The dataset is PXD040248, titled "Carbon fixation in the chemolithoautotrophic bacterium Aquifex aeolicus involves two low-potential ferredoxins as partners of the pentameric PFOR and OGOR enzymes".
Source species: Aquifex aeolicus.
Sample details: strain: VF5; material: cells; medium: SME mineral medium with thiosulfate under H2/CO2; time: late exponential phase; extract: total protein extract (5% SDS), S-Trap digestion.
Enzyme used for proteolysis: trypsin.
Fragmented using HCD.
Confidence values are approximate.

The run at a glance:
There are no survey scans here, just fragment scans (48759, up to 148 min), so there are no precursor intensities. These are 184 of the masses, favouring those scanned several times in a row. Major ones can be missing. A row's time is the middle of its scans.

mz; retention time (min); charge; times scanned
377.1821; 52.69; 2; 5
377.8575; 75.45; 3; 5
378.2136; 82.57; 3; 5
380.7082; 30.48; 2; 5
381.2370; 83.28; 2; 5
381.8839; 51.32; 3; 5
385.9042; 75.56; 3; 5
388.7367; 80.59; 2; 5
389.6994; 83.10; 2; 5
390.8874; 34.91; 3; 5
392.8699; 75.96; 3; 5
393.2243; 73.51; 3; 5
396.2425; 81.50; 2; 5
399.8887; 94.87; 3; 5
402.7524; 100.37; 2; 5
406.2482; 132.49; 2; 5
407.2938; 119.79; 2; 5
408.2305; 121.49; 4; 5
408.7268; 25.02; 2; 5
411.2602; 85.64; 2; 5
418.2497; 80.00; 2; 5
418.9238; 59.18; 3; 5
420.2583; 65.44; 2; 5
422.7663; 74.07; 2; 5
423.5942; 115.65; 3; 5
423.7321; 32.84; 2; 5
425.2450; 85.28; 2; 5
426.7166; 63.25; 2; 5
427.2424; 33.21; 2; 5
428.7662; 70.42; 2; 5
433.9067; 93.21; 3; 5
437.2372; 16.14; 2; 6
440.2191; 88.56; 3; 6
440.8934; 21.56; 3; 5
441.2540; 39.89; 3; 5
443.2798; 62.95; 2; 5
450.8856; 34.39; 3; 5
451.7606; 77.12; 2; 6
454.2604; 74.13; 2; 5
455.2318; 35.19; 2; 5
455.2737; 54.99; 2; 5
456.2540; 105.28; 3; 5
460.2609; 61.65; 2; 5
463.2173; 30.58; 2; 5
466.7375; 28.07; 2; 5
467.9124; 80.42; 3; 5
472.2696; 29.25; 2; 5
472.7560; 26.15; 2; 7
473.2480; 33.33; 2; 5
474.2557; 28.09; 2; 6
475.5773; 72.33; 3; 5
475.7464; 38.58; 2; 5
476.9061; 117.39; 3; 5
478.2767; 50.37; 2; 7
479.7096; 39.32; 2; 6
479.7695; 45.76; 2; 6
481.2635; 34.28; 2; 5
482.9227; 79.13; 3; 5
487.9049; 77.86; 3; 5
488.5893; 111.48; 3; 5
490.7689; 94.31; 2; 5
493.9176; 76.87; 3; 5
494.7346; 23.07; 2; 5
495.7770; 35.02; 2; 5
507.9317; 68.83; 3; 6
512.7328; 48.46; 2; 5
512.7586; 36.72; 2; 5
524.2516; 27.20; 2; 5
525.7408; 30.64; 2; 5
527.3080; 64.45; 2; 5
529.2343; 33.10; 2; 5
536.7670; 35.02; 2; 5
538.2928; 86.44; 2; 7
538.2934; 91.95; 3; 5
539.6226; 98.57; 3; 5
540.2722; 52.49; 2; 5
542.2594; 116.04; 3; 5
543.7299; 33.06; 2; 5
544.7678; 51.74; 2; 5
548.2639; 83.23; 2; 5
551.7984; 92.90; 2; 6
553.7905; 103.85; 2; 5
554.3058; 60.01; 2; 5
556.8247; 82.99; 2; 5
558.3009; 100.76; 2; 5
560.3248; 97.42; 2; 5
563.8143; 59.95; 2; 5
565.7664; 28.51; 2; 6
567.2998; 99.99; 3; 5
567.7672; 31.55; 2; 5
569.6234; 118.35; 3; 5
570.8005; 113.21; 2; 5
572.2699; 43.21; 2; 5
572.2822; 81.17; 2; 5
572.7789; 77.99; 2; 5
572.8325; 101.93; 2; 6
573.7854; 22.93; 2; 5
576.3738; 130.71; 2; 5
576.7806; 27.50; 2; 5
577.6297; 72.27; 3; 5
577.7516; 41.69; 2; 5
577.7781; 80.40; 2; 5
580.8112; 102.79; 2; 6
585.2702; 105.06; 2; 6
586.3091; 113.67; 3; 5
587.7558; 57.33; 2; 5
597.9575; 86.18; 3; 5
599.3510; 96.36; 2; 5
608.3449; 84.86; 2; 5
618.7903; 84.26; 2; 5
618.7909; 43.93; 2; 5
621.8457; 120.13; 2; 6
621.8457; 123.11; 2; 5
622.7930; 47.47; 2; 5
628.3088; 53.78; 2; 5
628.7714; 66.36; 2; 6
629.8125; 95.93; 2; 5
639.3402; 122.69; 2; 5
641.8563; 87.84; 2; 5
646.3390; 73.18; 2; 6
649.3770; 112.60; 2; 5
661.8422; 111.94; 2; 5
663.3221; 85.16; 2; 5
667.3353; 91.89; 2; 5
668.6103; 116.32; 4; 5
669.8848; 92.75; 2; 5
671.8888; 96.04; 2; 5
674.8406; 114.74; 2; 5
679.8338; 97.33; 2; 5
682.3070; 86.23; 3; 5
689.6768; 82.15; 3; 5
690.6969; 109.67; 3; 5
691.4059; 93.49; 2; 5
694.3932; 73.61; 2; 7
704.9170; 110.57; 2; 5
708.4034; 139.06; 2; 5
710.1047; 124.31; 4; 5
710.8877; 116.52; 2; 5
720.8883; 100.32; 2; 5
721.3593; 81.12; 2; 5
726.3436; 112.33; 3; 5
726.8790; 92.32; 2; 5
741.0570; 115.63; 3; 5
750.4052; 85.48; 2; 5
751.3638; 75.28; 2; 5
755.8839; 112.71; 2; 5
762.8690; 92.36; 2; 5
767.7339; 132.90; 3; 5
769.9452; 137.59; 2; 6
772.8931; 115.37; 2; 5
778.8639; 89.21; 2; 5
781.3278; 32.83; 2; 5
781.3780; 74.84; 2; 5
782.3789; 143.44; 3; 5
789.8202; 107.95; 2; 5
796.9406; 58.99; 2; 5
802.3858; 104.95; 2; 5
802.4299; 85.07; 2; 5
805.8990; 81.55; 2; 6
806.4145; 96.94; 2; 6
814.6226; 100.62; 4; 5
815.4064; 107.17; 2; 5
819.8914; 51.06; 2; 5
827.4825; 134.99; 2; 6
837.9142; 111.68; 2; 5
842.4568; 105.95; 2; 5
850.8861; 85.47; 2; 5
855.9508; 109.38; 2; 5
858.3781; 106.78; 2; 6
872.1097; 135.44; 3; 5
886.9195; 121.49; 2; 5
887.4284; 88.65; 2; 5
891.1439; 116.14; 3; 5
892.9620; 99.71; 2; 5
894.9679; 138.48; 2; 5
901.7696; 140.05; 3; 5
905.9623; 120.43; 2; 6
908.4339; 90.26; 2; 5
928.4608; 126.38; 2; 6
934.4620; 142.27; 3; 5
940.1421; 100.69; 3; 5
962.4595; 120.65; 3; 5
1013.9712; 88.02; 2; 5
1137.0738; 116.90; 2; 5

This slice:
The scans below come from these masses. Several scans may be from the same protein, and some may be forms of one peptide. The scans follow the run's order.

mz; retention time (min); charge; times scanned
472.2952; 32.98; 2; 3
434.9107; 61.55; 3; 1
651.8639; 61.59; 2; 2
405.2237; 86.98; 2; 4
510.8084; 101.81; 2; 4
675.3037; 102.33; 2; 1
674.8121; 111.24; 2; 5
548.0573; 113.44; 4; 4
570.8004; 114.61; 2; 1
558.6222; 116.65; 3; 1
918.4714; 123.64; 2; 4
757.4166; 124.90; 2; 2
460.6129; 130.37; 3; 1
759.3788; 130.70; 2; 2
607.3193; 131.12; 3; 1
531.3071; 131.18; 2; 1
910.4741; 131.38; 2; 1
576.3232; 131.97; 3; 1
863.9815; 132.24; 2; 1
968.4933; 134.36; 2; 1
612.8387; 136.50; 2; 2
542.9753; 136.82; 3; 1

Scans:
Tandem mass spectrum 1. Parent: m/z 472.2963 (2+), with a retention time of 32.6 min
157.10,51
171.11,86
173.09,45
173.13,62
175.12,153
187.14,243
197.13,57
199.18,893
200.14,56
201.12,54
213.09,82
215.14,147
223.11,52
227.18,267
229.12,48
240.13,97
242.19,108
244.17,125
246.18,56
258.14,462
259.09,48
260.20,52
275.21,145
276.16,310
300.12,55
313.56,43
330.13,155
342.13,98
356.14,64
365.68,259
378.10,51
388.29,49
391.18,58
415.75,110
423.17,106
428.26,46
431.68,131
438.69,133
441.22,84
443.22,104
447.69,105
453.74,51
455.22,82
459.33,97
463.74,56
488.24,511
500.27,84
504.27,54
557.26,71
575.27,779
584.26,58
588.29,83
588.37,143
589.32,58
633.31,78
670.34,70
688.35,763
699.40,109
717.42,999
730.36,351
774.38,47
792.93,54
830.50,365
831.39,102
Peptide call: IIEEALKK [strong, 95%]
Matched peaks:
- 717.42: y6
- 199.18: a2
- 830.50: y7
- 227.18: b2
- 330.13: int. EEA
- 275.21: y2
- 588.37: y5
- 415.75: y7^2
- 699.40: y6-18
- 443.22: int. IEEA
- 459.33: y4
- 388.29: y3
Probably co-isolated: SGIISPDEK/2 at m/z 473.25, with b3 258.14, y2 276.16, y3 391.18, y4 488.24, y5 575.27, b7 670.34, y6 688.35

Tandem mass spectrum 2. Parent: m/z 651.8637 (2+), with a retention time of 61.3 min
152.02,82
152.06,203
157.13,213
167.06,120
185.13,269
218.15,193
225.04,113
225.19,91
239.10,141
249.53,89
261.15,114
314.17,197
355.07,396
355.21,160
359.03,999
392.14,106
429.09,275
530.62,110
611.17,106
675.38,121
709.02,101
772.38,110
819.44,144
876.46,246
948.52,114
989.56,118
Peptide call: ALELGHVDIHAK [very strong, 99%]
Matched peaks:
- 185.13: b2
- 876.46: y8
- 157.13: a2
- 314.17: b3
- 218.15: y2
- 355.21: y3
- 819.44: y7
- 989.56: y9
- 948.52: b9

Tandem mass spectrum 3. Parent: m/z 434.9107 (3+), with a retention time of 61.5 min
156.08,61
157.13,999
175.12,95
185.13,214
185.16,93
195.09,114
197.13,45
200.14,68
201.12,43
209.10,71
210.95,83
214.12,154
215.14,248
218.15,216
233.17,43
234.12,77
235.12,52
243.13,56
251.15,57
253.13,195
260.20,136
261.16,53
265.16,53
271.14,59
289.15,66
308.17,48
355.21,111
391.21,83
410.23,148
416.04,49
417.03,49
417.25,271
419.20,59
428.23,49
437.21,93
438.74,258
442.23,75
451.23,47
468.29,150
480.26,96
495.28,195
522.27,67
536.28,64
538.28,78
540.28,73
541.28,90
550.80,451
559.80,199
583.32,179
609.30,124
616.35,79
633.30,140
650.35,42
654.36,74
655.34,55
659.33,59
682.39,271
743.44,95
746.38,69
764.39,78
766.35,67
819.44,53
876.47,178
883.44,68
The same neutral mass as scan 2, at another charge and at about the same time. Shared peaks include scan 2's b2, y2, y3, y7 and y8.
Peptide call: ALELGHVDIHAK [very strong, 99%]
Matched peaks:
- 157.13: a2
- 550.80: y10-18^2
- 682.39: y6
- 438.74: y8^2
- 215.14: int. LE-28
- 218.15: y2
- 185.13: b2
- 559.80: y10^2
- 495.28: y9^2
- 583.32: y5
- 876.47: y8
- 468.29: y4
- 410.23: y7^2
- 195.09: int. GH
- 355.21: y3
- 437.21: int. ELGH
- 616.35: y11^2
- 209.10: int. HA
- 200.14: y2-18
- 251.15: int. IH
- 243.13: int. LE
- 819.44: y7
- 308.17: int. LGH
- 201.12: y2-17

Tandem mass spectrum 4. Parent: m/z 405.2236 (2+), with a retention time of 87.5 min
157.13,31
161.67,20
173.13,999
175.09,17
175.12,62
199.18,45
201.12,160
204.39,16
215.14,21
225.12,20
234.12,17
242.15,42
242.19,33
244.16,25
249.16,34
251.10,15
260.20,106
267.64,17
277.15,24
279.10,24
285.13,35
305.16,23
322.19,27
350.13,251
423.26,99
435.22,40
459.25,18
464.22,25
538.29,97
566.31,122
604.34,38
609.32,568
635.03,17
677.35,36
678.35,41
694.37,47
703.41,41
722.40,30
Peptide call: SLADYLK [very strong, 99%]
Matched peaks:
- 173.13: a2
- 609.32: y5
- 350.13: int. ADY
- 201.12: b2
- 260.20: y2
- 423.26: y3
- 538.29: y4
- 249.16: int. YL-28
- 242.19: y2-18
- 722.40: y6
- 244.16: a3
- 277.15: int. YL
- 279.10: int. DY
- 251.10: int. DY-28

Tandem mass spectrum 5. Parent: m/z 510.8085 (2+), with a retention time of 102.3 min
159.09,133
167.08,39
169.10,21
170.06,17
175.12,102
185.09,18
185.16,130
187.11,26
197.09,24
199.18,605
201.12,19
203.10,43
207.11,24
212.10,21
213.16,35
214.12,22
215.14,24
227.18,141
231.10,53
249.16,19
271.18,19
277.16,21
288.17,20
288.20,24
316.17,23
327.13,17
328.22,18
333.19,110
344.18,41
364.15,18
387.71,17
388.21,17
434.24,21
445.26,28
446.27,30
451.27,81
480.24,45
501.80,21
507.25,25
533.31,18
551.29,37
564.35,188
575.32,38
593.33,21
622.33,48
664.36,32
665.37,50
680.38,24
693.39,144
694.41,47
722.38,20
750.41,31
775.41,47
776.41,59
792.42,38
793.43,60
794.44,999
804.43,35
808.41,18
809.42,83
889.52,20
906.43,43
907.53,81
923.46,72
Peptide call: LITELYIR [very strong, 99%]
Matched peaks:
- 794.44: y6
- 199.18: a2
- 564.35: y4
- 693.39: y5
- 227.18: b2
- 175.12: y1
- 451.27: y3
- 907.53: y7
- 231.10: int. TE
- 203.10: int. TE-28
- 344.18: int. ITE
- 445.26: y7-18^2
- 507.25: int. TELY
- 215.14: int. IT
- 288.20: y2
- 277.16: int. LY
- 434.24: y3-17
- 501.80: parent-18^2
- 889.52: y7-18
- 249.16: int. LY-28
- 271.18: y2-17
- 328.22: b3

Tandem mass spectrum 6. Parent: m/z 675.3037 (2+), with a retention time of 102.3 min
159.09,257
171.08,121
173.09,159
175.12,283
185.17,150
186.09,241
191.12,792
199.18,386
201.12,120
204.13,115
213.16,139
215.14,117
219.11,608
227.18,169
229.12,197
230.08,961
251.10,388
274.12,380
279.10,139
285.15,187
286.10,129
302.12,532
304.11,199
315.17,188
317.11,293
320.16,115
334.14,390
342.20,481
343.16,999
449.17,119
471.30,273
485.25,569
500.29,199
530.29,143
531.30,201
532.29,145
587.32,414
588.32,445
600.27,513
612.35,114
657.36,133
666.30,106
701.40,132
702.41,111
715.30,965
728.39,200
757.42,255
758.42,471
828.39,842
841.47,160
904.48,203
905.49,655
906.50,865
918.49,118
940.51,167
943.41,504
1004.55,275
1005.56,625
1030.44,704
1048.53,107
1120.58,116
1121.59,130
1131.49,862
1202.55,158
Peptide call: FATSDLN[Deamidated]DFYR [very strong, 99%]
Matched peaks:
- 715.30: y5
- 1131.49: y9
- 828.39: y6
- 191.12: a2
- 1030.44: y8
- 219.11: b2
- 485.25: y3
- 600.27: y4
- 943.41: y7
- 175.12: y1
- 304.11: int. TSD
- 286.10: int. TSD-18
- 320.16: b3
- 666.30: parent-18^2

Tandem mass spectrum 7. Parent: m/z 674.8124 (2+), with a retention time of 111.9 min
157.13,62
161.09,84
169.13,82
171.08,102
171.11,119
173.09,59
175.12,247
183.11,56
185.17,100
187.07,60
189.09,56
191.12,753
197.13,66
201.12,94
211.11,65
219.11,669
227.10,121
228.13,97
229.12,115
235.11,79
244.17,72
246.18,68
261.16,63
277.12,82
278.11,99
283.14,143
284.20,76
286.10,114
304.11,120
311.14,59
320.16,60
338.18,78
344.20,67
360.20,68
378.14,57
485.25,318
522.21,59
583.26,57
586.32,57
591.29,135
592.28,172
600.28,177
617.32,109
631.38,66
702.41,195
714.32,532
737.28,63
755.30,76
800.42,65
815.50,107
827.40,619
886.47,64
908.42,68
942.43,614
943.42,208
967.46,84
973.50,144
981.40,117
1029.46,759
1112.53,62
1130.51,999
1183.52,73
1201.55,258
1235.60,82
Compared with scan 6, the neutral mass is about 0.98 Da lighter. Shared peaks include that scan's b2, b3, y1, y3 and y4. Moved by the same mass: that scan's y5 to 714.32, y6 to 827.40, y7 to 942.43, y8 to 1029.46, y9 to 1130.51.
Peptide call: FATSDLNDFYR [very strong, 99%]
Matched peaks:
- 1130.51: y9
- 1029.46: y8
- 191.12: a2
- 219.11: b2
- 827.40: y6
- 942.43: y7
- 714.32: y5
- 485.25: y3
- 1201.55: y10
- 175.12: y1
- 600.28: y4
- 592.28: y10-18^2
- 283.14: int. FY-28
- 304.11: int. TSD
- 229.12: int. DL
- 286.10: int. TSD-18
- 171.08: int. TS-18
- 228.13: int. LN
- 201.12: int. DL-28
- 161.09: int. TS-28
- 338.18: y2
- 320.16: b3
- 173.09: int. AT
- 311.14: int. FY
- 522.21: b5
- 189.09: int. TS

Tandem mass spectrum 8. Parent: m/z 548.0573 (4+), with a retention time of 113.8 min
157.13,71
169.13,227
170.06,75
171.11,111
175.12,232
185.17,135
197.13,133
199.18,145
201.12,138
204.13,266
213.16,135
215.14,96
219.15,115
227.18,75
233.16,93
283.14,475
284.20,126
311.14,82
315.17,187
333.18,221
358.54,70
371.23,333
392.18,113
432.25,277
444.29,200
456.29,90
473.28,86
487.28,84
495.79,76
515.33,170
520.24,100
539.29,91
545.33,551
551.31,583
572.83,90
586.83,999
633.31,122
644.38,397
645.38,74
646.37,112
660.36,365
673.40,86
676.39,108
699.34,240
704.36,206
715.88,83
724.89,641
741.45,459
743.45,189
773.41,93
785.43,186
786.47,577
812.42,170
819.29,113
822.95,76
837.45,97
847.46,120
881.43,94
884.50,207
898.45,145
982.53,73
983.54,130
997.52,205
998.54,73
Peptide call: APTLHRPSIQAFEPVLVEGK [very strong, 99%]
Matched peaks:
- 586.83: b11^2
- 724.89: b13^2
- 551.31: b10^2
- 545.33: y5
- 741.45: y7
- 660.36: b12^2
- 371.23: y7^2
- 432.25: y4
- 204.13: y2
- 169.13: int. PV-28
- 333.18: y3
- 315.17: y3-18
- 201.12: int. SI
- 185.17: int. VL-28
- 213.16: int. VL
- 197.13: int. PV
- 676.39: b6
- 215.14: int. TL
- 773.41: b14^2
- 487.28: b9^2
- 715.88: b13-18^2
- 822.95: b15^2

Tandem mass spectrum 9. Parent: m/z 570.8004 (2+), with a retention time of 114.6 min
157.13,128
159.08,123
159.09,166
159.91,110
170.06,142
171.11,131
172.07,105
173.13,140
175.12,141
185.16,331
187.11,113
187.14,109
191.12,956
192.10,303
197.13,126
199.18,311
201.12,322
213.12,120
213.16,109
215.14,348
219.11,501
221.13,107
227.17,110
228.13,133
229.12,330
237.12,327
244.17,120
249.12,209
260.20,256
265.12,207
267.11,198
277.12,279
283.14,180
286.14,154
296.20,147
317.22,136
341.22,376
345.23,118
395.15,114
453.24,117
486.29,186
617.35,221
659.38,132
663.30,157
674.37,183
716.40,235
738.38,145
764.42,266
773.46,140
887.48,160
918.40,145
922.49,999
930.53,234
Peptide call: AFGTFEEVLK [strong, 90%]
Matched peaks:
- 922.49: y8
- 191.12: a2
- 219.11: b2
- 764.42: y6
- 260.20: y2
- 617.35: y5
- 453.24: y8-17^2

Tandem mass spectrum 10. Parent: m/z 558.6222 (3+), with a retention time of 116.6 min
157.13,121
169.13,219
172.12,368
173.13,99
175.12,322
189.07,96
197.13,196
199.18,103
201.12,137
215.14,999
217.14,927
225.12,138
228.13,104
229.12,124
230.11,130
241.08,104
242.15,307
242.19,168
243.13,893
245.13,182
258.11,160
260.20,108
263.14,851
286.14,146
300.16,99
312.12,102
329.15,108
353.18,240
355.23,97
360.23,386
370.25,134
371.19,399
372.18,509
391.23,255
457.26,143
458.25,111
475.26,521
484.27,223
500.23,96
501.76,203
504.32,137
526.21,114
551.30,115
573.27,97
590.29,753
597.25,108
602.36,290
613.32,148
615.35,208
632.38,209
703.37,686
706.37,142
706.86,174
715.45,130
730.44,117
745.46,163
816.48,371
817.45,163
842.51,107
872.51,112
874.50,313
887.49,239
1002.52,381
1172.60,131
Peptide call: MLQEAVDALIDN[Deamidated]GKR [very strong, 99%]
Matched peaks:
- 217.14: a2
- 590.29: y5
- 703.37: y6
- 475.26: y4
- 371.19: int. LQE
- 360.23: y3
- 1002.52: y9
- 175.12: y1
- 353.18: int. LQE-18
- 887.49: y8
- 501.76: y9^2
- 245.13: b2
- 706.86: y13-17^2
- 286.14: int. AVD
- 706.37: y13-18^2
- 551.30: y10^2
- 329.15: int. QEA
- 300.16: int. EAV
- 573.27: b5

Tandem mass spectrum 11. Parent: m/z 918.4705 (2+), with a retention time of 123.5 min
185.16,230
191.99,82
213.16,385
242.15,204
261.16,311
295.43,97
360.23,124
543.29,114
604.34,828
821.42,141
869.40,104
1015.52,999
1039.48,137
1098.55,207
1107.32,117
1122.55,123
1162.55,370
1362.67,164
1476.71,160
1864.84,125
Peptide call: VLFNSIM[Oxidation]PEGQPFVNK [very strong, 99%]
Matched peaks:
- 1015.52: y9
- 604.34: y5
- 213.16: b2
- 1162.55: y10
- 261.16: y2
- 185.16: a2
- 1362.67: y12
- 1476.71: b13
- 821.42: b7
- 360.23: b3
- 543.29: b5-18

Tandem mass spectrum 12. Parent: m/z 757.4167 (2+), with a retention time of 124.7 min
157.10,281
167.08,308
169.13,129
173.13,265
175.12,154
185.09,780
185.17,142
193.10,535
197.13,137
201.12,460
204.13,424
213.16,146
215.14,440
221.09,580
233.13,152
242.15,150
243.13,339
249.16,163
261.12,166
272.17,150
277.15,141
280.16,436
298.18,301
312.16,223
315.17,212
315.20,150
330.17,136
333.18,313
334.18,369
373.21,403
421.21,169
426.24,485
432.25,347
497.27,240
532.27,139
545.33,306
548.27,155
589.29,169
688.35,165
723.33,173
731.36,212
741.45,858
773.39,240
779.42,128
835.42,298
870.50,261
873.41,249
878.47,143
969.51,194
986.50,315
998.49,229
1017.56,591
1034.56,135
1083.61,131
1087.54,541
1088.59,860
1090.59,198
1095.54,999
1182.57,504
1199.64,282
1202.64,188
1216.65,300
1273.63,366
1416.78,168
Compared with scan 8, the neutral mass is about 675.38 Da lighter. Shared peaks include that scan's y2, y3, y4, y5 and y7.
Peptide call: PSIQAFEPVLVEGK [very strong, 99%]
Matched peaks:
- 1088.59: y10
- 741.45: y7
- 185.09: b2
- 1017.56: y9
- 426.24: b4
- 201.12: int. SI
- 280.16: b3-18
- 204.13: y2
- 432.25: y4
- 333.18: y3
- 167.08: b2-18
- 545.33: y5
- 298.18: b3
- 1216.65: y11
- 1199.64: y11-17
- 157.10: a2
- 173.13: int. SI-28
- 870.50: y8
- 497.27: b5
- 773.39: b7
- 315.17: y3-18
- 969.51: b9
- 1416.78: y13
- 242.15: int. IQ
- 213.16: int. VL
- 185.17: int. VL-28
- 197.13: int. PV
- 169.13: int. PV-28

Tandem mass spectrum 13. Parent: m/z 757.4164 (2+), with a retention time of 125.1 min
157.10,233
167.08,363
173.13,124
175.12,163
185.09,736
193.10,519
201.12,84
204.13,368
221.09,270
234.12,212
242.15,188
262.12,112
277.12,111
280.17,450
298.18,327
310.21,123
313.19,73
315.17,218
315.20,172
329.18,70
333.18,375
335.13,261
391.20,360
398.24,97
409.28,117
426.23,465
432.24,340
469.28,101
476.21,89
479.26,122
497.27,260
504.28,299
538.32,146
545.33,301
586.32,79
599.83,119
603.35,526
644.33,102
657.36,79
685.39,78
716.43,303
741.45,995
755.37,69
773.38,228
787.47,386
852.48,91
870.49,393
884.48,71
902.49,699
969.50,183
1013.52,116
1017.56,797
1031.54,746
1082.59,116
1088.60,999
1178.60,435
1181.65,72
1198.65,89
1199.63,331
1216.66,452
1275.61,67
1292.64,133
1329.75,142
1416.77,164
The same precursor as scan 12 and at about the same time. Recurring here: that scan's y4, y5, y7, y8, y9, y10, y11 and y13.
Peptide call: PSIQAFEPVLVEGK [very strong, 99%]
Matched peaks:
- 1088.60: y10
- 741.45: y7
- 1017.56: y9
- 185.09: b2
- 426.23: b4
- 1216.66: y11
- 280.17: b3-18
- 870.49: y8
- 333.18: y3
- 204.13: y2
- 167.08: b2-18
- 432.24: y4
- 1199.63: y11-17
- 298.18: b3
- 545.33: y5
- 497.27: b5
- 157.10: a2
- 773.38: b7
- 315.17: y3-18
- 242.15: int. IQ
- 969.50: b9
- 1416.77: y13
- 538.32: int. PVLVE
- 1329.75: y12
- 173.13: int. SI-28
- 310.21: int. PVL
- 479.26: b5-18
- 599.83: y11-18^2
- 409.28: int. PVLV
- 1082.59: b10
- 277.12: int. FE
- 469.28: a5
- 398.24: a4
- 852.48: y8-18
- 476.21: int. QAFE
- 1198.65: y11-18
- 201.12: int. SI
- 313.19: int. IQA
- 1181.65: b11
- 329.18: int. SIQ
- 755.37: b7-18

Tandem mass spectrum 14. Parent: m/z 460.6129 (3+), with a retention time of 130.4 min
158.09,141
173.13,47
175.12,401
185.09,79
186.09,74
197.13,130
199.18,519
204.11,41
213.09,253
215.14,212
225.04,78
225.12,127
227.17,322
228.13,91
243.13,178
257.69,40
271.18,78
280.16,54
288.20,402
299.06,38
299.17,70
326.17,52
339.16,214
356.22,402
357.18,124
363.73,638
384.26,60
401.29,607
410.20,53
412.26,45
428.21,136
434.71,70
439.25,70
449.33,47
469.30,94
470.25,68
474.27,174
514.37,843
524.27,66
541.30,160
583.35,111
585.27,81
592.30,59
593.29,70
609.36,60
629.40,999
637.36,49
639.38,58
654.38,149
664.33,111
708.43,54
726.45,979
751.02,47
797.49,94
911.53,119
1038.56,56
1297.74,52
Peptide call: LIELNAPDIIIR [very strong, 99%]
Matched peaks:
- 629.40: y5
- 726.45: y6
- 514.37: y4
- 363.73: y6^2
- 401.29: y3
- 199.18: a2
- 356.22: b3
- 288.20: y2
- 175.12: y1
- 227.17: b2
- 213.09: int. PD
- 339.16: int. ELN-18
- 215.14: int. IE-28
- 243.13: int. IE
- 654.38: b6
- 158.09: y1-17
- 428.21: int. ELNA
- 225.12: int. IE-18
- 357.18: int. ELN
- 911.53: y8
- 583.35: b5
- 469.30: b4
- 797.49: y7
- 228.13: int. LN
- 185.09: int. PD-28
- 271.18: y2-17
- 186.09: int. NA
- 439.25: int. PDII
- 299.17: int. LNA
- 384.26: y3-17
- 708.43: y6-18
- 326.17: int. PDI
- 637.36: b6-17
- 257.69: y4^2

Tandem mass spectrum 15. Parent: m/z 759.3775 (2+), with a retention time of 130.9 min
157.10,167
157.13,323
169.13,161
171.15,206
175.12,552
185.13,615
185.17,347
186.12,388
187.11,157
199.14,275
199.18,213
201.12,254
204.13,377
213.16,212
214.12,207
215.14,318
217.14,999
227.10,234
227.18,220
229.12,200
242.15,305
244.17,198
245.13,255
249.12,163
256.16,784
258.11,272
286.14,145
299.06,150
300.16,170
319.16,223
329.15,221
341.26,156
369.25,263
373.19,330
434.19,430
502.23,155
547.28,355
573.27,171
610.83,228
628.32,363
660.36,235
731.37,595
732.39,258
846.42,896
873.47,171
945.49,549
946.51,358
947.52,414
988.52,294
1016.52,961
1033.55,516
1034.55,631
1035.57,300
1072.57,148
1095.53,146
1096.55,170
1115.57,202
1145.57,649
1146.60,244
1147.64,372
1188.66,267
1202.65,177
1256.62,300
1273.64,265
Compared with scan 10, the neutral mass is about 156.10 Da lighter. Shared peaks include that scan's b2 and b5. Shifted by that mass: that scan's y3 to 204.13 (y2 here), y4 to 319.16 (y3 here), y5 to 434.19 (y4 here), y6 to 547.28 (y5 here), y9 to 846.42 (y8 here).
Peptide call: MLQEAVDALIDN[Deamidated]GK [very strong, 99%]
Matched peaks:
- 217.14: a2
- 1016.52: y10
- 846.42: y8
- 1145.57: y11
- 945.49: y9
- 434.19: y4
- 186.12: y2-18
- 204.13: y2
- 628.32: y12-18^2
- 547.28: y5
- 373.19: b3
- 1256.62: y12-17
- 1273.64: y12
- 245.13: b2
- 660.36: y6
- 319.16: y3
- 329.15: int. QEA
- 573.27: b5
- 300.16: int. EAV
- 187.11: y2-17
- 502.23: b4
- 286.14: int. AVD

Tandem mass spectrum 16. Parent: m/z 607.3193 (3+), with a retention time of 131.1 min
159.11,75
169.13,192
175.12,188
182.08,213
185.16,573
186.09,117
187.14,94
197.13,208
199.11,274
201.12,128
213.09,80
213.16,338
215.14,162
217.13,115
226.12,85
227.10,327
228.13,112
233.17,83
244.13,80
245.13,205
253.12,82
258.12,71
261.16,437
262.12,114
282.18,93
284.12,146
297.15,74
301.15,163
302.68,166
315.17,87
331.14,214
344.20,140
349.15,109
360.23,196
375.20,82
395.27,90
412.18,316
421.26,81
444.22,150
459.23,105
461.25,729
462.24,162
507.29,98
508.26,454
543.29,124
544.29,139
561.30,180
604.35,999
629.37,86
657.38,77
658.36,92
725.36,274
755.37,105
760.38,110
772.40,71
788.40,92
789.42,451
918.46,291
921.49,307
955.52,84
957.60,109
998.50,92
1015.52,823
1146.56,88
Against scan 11, the neutral mass is about 15.99 Da lighter. Shared peaks include that scan's b2, b3, y2, y5 and y9. Moved by the same mass: that scan's y10 to 1146.56.
Peptide call: VLFNSIMPEGQPFVNK [very strong, 99%]
Matched peaks:
- 604.35: y5
- 1015.52: y9
- 185.16: a2
- 508.26: y9^2
- 789.42: y7
- 261.16: y2
- 213.16: b2
- 227.10: int. PE
- 412.18: int. PEGQ
- 918.46: y8
- 199.11: int. PE-28
- 331.14: int. FNS-18
- 245.13: int. IM
- 360.23: b3
- 561.30: b5
- 302.68: y5^2
- 284.12: int. PEG
- 344.20: int. PFV
- 201.12: int. SI
- 543.29: b5-18
- 186.09: int. GQ
- 217.13: int. IM-28
- 262.12: int. FN
- 349.15: int. FNS
- 507.29: y4
- 788.40: b7-17
- 1146.56: y10
- 315.17: int. NSI
- 226.12: int. QP
- 375.20: int. LFN
- 244.13: y2-17
- 297.15: int. NSI-18
- 772.40: y7-17

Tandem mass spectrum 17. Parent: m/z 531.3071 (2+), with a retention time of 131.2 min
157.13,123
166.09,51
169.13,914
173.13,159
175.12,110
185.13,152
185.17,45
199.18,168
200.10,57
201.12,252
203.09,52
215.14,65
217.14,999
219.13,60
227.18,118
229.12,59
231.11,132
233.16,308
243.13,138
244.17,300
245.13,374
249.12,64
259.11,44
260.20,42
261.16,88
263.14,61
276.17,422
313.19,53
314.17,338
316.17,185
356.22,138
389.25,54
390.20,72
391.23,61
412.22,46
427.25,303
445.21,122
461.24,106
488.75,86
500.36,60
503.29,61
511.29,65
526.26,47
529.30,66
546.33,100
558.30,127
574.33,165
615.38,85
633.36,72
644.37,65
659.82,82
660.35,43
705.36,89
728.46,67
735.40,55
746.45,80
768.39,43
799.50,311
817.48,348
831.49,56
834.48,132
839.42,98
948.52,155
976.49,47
Peptide call: IMALELFKP [very strong, 99%]
Matched peaks:
- 217.14: a2
- 245.13: b2
- 817.48: y7
- 314.17: int. ALE
- 427.25: int. ALEL
- 244.17: y2
- 316.17: b3
- 948.52: y8
- 356.22: int. LEL
- 558.30: b5
- 445.21: int. MALE
- 746.45: y6
- 390.20: int. ELF
- 633.36: y5
- 391.23: y3
- 503.29: int. LELF
- 389.25: int. LFK

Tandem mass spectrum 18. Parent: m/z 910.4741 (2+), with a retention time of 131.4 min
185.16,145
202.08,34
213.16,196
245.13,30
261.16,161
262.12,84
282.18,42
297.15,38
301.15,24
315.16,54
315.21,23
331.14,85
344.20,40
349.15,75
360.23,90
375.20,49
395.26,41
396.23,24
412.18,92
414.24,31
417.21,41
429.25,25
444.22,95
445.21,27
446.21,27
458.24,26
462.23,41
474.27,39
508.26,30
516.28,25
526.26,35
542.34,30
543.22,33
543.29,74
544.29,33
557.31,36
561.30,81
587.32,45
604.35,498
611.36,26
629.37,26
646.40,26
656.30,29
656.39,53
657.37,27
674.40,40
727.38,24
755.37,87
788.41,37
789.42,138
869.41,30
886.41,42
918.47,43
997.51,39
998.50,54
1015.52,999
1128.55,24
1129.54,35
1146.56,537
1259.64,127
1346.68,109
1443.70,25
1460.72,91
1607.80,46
Same neutral mass as scan 16, in a different charge state and at about the same time. Recurring here: scan 16's b5, y2, y5, y7, y8, y9, y9^2 and y10.
Peptide call: VLFNSIMPEGQPFVNK [very strong, 99%]
Matched peaks:
- 1015.52: y9
- 1146.56: y10
- 604.35: y5
- 213.16: b2
- 261.16: y2
- 185.16: a2
- 789.42: y7
- 1259.64: y11
- 1346.68: y12
- 412.18: int. PEGQ
- 1460.72: b13
- 360.23: b3
- 331.14: int. FNS-18
- 262.12: int. FN
- 561.30: b5
- 349.15: int. FNS
- 543.29: b5-18
- 998.50: y9-17
- 315.16: int. NSI
- 375.20: int. LFN
- 1607.80: y14
- 587.32: y5-17
- 918.47: y8
- 462.23: int. LFNS
- 344.20: int. PFV
- 997.51: y9-18
- 474.27: b4
- 297.15: int. NSI-18
- 788.41: b7-17
- 1129.54: y10-17
- 202.08: int. NS
- 245.13: int. PF
- 508.26: y9^2
- 657.37: b6-17
- 446.21: int. NSIM
- 458.24: int. PFVN
- 1443.70: b13-17
- 1128.55: y10-18

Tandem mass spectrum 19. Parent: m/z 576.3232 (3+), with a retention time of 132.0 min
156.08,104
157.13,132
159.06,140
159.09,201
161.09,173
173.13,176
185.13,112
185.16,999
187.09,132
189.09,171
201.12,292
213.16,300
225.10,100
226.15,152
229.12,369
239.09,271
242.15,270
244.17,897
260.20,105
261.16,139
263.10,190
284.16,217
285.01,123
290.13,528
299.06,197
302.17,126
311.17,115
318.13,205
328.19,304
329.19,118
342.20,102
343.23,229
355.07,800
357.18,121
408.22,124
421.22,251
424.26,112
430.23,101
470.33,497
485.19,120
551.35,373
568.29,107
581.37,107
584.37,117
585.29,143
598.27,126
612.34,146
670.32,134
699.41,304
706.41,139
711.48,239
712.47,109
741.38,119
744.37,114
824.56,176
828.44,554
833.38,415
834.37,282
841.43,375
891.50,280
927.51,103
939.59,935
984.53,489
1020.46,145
Peptide call: STLAGISIGVEDLQVPK [very strong, 99%]
Matched peaks:
- 244.17: y2
- 828.44: y7
- 984.53: y9
- 699.41: y6
- 242.15: int. LAG
- 343.23: y3
- 284.16: b3-18
- 161.09: a2
- 189.09: b2
- 226.15: y2-18
- 612.34: b7-18
- 302.17: b3
- 357.18: int. DLQ
- 584.37: y5
- 927.51: y8
- 430.23: b5
Probably co-isolated: VIDLLQPIIK/2 at m/z 576.37, with b2 213.16, y2 260.20, b3 328.19, y4 470.33, y6 711.48, y7 824.56, y8 939.59

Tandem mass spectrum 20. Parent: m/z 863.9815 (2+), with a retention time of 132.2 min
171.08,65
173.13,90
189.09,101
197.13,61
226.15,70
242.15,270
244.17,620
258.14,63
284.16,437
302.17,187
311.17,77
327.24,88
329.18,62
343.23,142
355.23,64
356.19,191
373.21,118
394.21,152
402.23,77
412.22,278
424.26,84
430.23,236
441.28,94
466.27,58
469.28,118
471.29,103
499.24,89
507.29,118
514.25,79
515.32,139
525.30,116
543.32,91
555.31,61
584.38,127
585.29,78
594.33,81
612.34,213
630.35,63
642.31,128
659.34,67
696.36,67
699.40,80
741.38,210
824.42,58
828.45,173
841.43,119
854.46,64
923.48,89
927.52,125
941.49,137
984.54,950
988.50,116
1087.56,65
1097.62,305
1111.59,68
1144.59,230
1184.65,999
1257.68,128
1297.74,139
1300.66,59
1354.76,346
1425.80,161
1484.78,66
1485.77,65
The same neutral mass as scan 19, in a different charge state and at about the same time. Recurring here: scan 19's b5, y2, y3, y5, y6, y7, y8 and y9.
Peptide call: STLAGISIGVEDLQVPK [very strong, 99%]
Matched peaks:
- 1184.65: y11
- 984.54: y9
- 244.17: y2
- 284.16: b3-18
- 1354.76: y13
- 1097.62: y10
- 412.22: b5-18
- 430.23: b5
- 612.34: b7-18
- 302.17: b3
- 828.45: y7
- 1425.80: y14
- 343.23: y3
- 1297.74: y12
- 515.32: a6
- 584.38: y5
- 927.52: y8
- 373.21: b4
- 525.30: b6-18
- 471.29: y4
- 189.09: b2
- 543.32: b6
- 699.40: y6
- 402.23: a5
- 226.15: y2-18
- 171.08: b2-18
- 355.23: int. LAGI
- 258.14: int. GIS
- 630.35: b7
- 329.18: int. AGIS
- 197.13: int. VP
Probably co-isolated: IQNLIGVFPEEELPK/2 at m/z 863.47, with b2 242.15, b3 356.19, b4 469.28, y7 841.43, y8 988.50, y9 1087.56, y10 1144.59, y11 1257.68

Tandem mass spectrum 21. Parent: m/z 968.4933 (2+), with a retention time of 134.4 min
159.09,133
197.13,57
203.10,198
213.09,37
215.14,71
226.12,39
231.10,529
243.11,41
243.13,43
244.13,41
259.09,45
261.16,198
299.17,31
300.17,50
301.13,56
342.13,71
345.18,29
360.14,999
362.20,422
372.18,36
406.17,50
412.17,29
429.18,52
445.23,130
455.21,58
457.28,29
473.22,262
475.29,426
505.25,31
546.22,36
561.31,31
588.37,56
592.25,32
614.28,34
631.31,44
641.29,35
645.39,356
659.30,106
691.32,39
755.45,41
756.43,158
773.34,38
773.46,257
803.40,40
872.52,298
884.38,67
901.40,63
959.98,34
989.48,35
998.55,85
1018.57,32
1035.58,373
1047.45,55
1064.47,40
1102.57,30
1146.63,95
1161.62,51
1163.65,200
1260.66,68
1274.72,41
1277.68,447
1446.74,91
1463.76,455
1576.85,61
Peptide call: TEEIWNQYVQGIITNK [very strong, 99%]
Matched peaks:
- 360.14: b3
- 231.10: b2
- 1463.76: y12
- 1277.68: y11
- 475.29: y4
- 362.20: y3
- 1035.58: y9
- 645.39: y6
- 872.52: y8
- 473.22: b4
- 773.46: y7
- 1163.65: y10
- 203.10: a2
- 261.16: y2
- 159.09: immonium W
- 445.23: a4
- 659.30: b5
- 1446.74: y12-17
- 342.13: b3-18
- 215.14: int. IT
- 1260.66: y11-17
- 884.38: b7-17
- 901.40: b7
- 1576.85: y13
- 455.21: b4-18
- 197.13: int. IT-18
- 588.37: y5
- 301.13: int. WN
- 1047.45: b8-17
- 429.18: int. WNQ
- 406.17: int. NQY
- 300.17: int. IW
- 259.09: int. EE
- 631.31: a5
- 243.13: int. EI
- 243.11: int. NQ
- 244.13: y2-17
- 1064.47: b8
- 773.34: b6
- 213.09: b2-18
- 641.29: b5-18
- 959.98: parent-17^2
- 592.25: int. WNQY
- 299.17: int. QGI
- 345.18: y3-17
- 457.28: y4-18

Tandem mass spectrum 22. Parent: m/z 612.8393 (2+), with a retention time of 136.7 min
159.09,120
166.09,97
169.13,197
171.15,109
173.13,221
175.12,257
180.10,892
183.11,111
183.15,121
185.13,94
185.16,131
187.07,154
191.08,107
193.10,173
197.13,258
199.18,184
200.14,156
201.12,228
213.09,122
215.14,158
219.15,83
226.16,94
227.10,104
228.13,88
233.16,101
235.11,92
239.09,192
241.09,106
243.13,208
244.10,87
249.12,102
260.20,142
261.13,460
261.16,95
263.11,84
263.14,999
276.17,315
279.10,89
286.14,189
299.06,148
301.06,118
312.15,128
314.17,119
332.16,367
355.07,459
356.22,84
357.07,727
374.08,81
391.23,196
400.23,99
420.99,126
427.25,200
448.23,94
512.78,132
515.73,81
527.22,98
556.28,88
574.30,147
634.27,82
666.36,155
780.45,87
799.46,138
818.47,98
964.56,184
Peptide call: IM[Oxidation]ALELFKPF [very strong, 99%]
Matched peaks:
- 263.14: y2
- 261.13: b2
- 332.16: b3
- 197.13: b2-64
- 427.25: int. ALEL
- 391.23: y3
- 964.56: y8
- 314.17: int. ALE
- 166.09: y1
- 556.28: b5-18
- 356.22: int. LEL

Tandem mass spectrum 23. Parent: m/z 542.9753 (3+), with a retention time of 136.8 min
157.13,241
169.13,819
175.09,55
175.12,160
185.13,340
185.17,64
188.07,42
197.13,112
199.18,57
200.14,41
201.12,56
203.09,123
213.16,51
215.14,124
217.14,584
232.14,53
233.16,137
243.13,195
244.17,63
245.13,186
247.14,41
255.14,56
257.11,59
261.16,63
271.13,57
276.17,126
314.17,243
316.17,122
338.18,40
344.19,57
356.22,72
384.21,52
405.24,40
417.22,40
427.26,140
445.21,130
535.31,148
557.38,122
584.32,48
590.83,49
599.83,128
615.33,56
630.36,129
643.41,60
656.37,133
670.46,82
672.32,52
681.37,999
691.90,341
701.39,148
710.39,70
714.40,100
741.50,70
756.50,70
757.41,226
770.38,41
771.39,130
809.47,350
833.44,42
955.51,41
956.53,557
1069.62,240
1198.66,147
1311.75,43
Against scan 17, this peptide measures about 565.30 Da heavier. Shared peaks include scan 17's b2 and b3. Moved by the same mass: that scan's y2 to 809.47 (y6 here), y3 to 956.53 (y7 here), y5 to 1198.66 (y9 here), y6 to 1311.75 (y10 here).
Peptide call: IMALELFKPFVYR [very strong, 99%]
Matched peaks:
- 681.37: y5
- 217.14: a2
- 956.53: y7
- 809.47: y6
- 691.90: y11^2
- 185.13: int. AL
- 314.17: int. ALE
- 157.13: int. AL-28
- 1069.62: y8
- 757.41: y12^2
- 243.13: int. LE
- 245.13: b2
- 175.12: y1
- 535.31: y8^2
- 1198.66: y9
- 427.26: int. ALEL
- 233.16: int. LF-28
- 656.37: y10^2
- 445.21: int. MALE
- 599.83: y9^2
- 276.17: int. FK
- 215.14: int. LE-28
- 203.09: int. MA
- 316.17: b3
- 356.22: int. LEL
- 261.16: int. LF
- 344.19: int. PFV
- 175.09: int. MA-28
- 590.83: y9-18^2
- 584.32: y4
- 1311.75: y10
- 247.14: int. FV
- 405.24: y6^2
- 338.18: y2

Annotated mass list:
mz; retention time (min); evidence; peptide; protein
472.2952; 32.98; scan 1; IIEEALKK; rpoC
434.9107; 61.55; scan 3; ALELGHVDIHAK; rpoC
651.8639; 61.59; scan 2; ALELGHVDIHAK; rpoC
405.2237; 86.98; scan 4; SLADYLK; rpoC
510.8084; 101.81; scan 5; LITELYIR; rpoC
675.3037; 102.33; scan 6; FATSDLN[Deamidated]DFYR; rpoC
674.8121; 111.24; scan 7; FATSDLNDFYR; rpoC
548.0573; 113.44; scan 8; APTLHRPSIQAFEPVLVEGK; rpoC
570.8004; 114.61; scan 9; AFGTFEEVLK; rpoC
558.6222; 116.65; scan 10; MLQEAVDALIDN[Deamidated]GKR; rpoC
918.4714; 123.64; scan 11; VLFNSIM[Oxidation]PEGQPFVNK; rpoC
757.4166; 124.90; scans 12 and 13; PSIQAFEPVLVEGK; rpoC
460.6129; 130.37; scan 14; LIELNAPDIIIR; rpoC
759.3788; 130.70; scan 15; MLQEAVDALIDN[Deamidated]GK; rpoC
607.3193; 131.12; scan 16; VLFNSIMPEGQPFVNK; rpoC
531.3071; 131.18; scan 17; IMALELFKP; rpoC
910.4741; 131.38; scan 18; VLFNSIMPEGQPFVNK; rpoC
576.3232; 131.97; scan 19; STLAGISIGVEDLQVPK; rpoC
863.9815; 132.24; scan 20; STLAGISIGVEDLQVPK; rpoC
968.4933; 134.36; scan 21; TEEIWNQYVQGIITNK; rpoC
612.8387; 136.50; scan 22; IM[Oxidation]ALELFKPF; rpoC
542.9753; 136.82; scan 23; IMALELFKPFVYR; rpoC

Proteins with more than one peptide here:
- Scans 1, 2, 3, 4, 5, 6, 7, 8, 9, 10, 11, 12, 13, 14, 15, 16, 17, 18, 19, 20, 21, 22 and 23: 17 peptides of DNA-directed RNA polymerase subunit beta' (rpoC, O67763). These scans cover residues 391-401, 413-424, 429-443, 456-462, 501-513, 556-575, 657-678, 695-710, 720-727, 748-764 and 769-792 of its 1574 residues.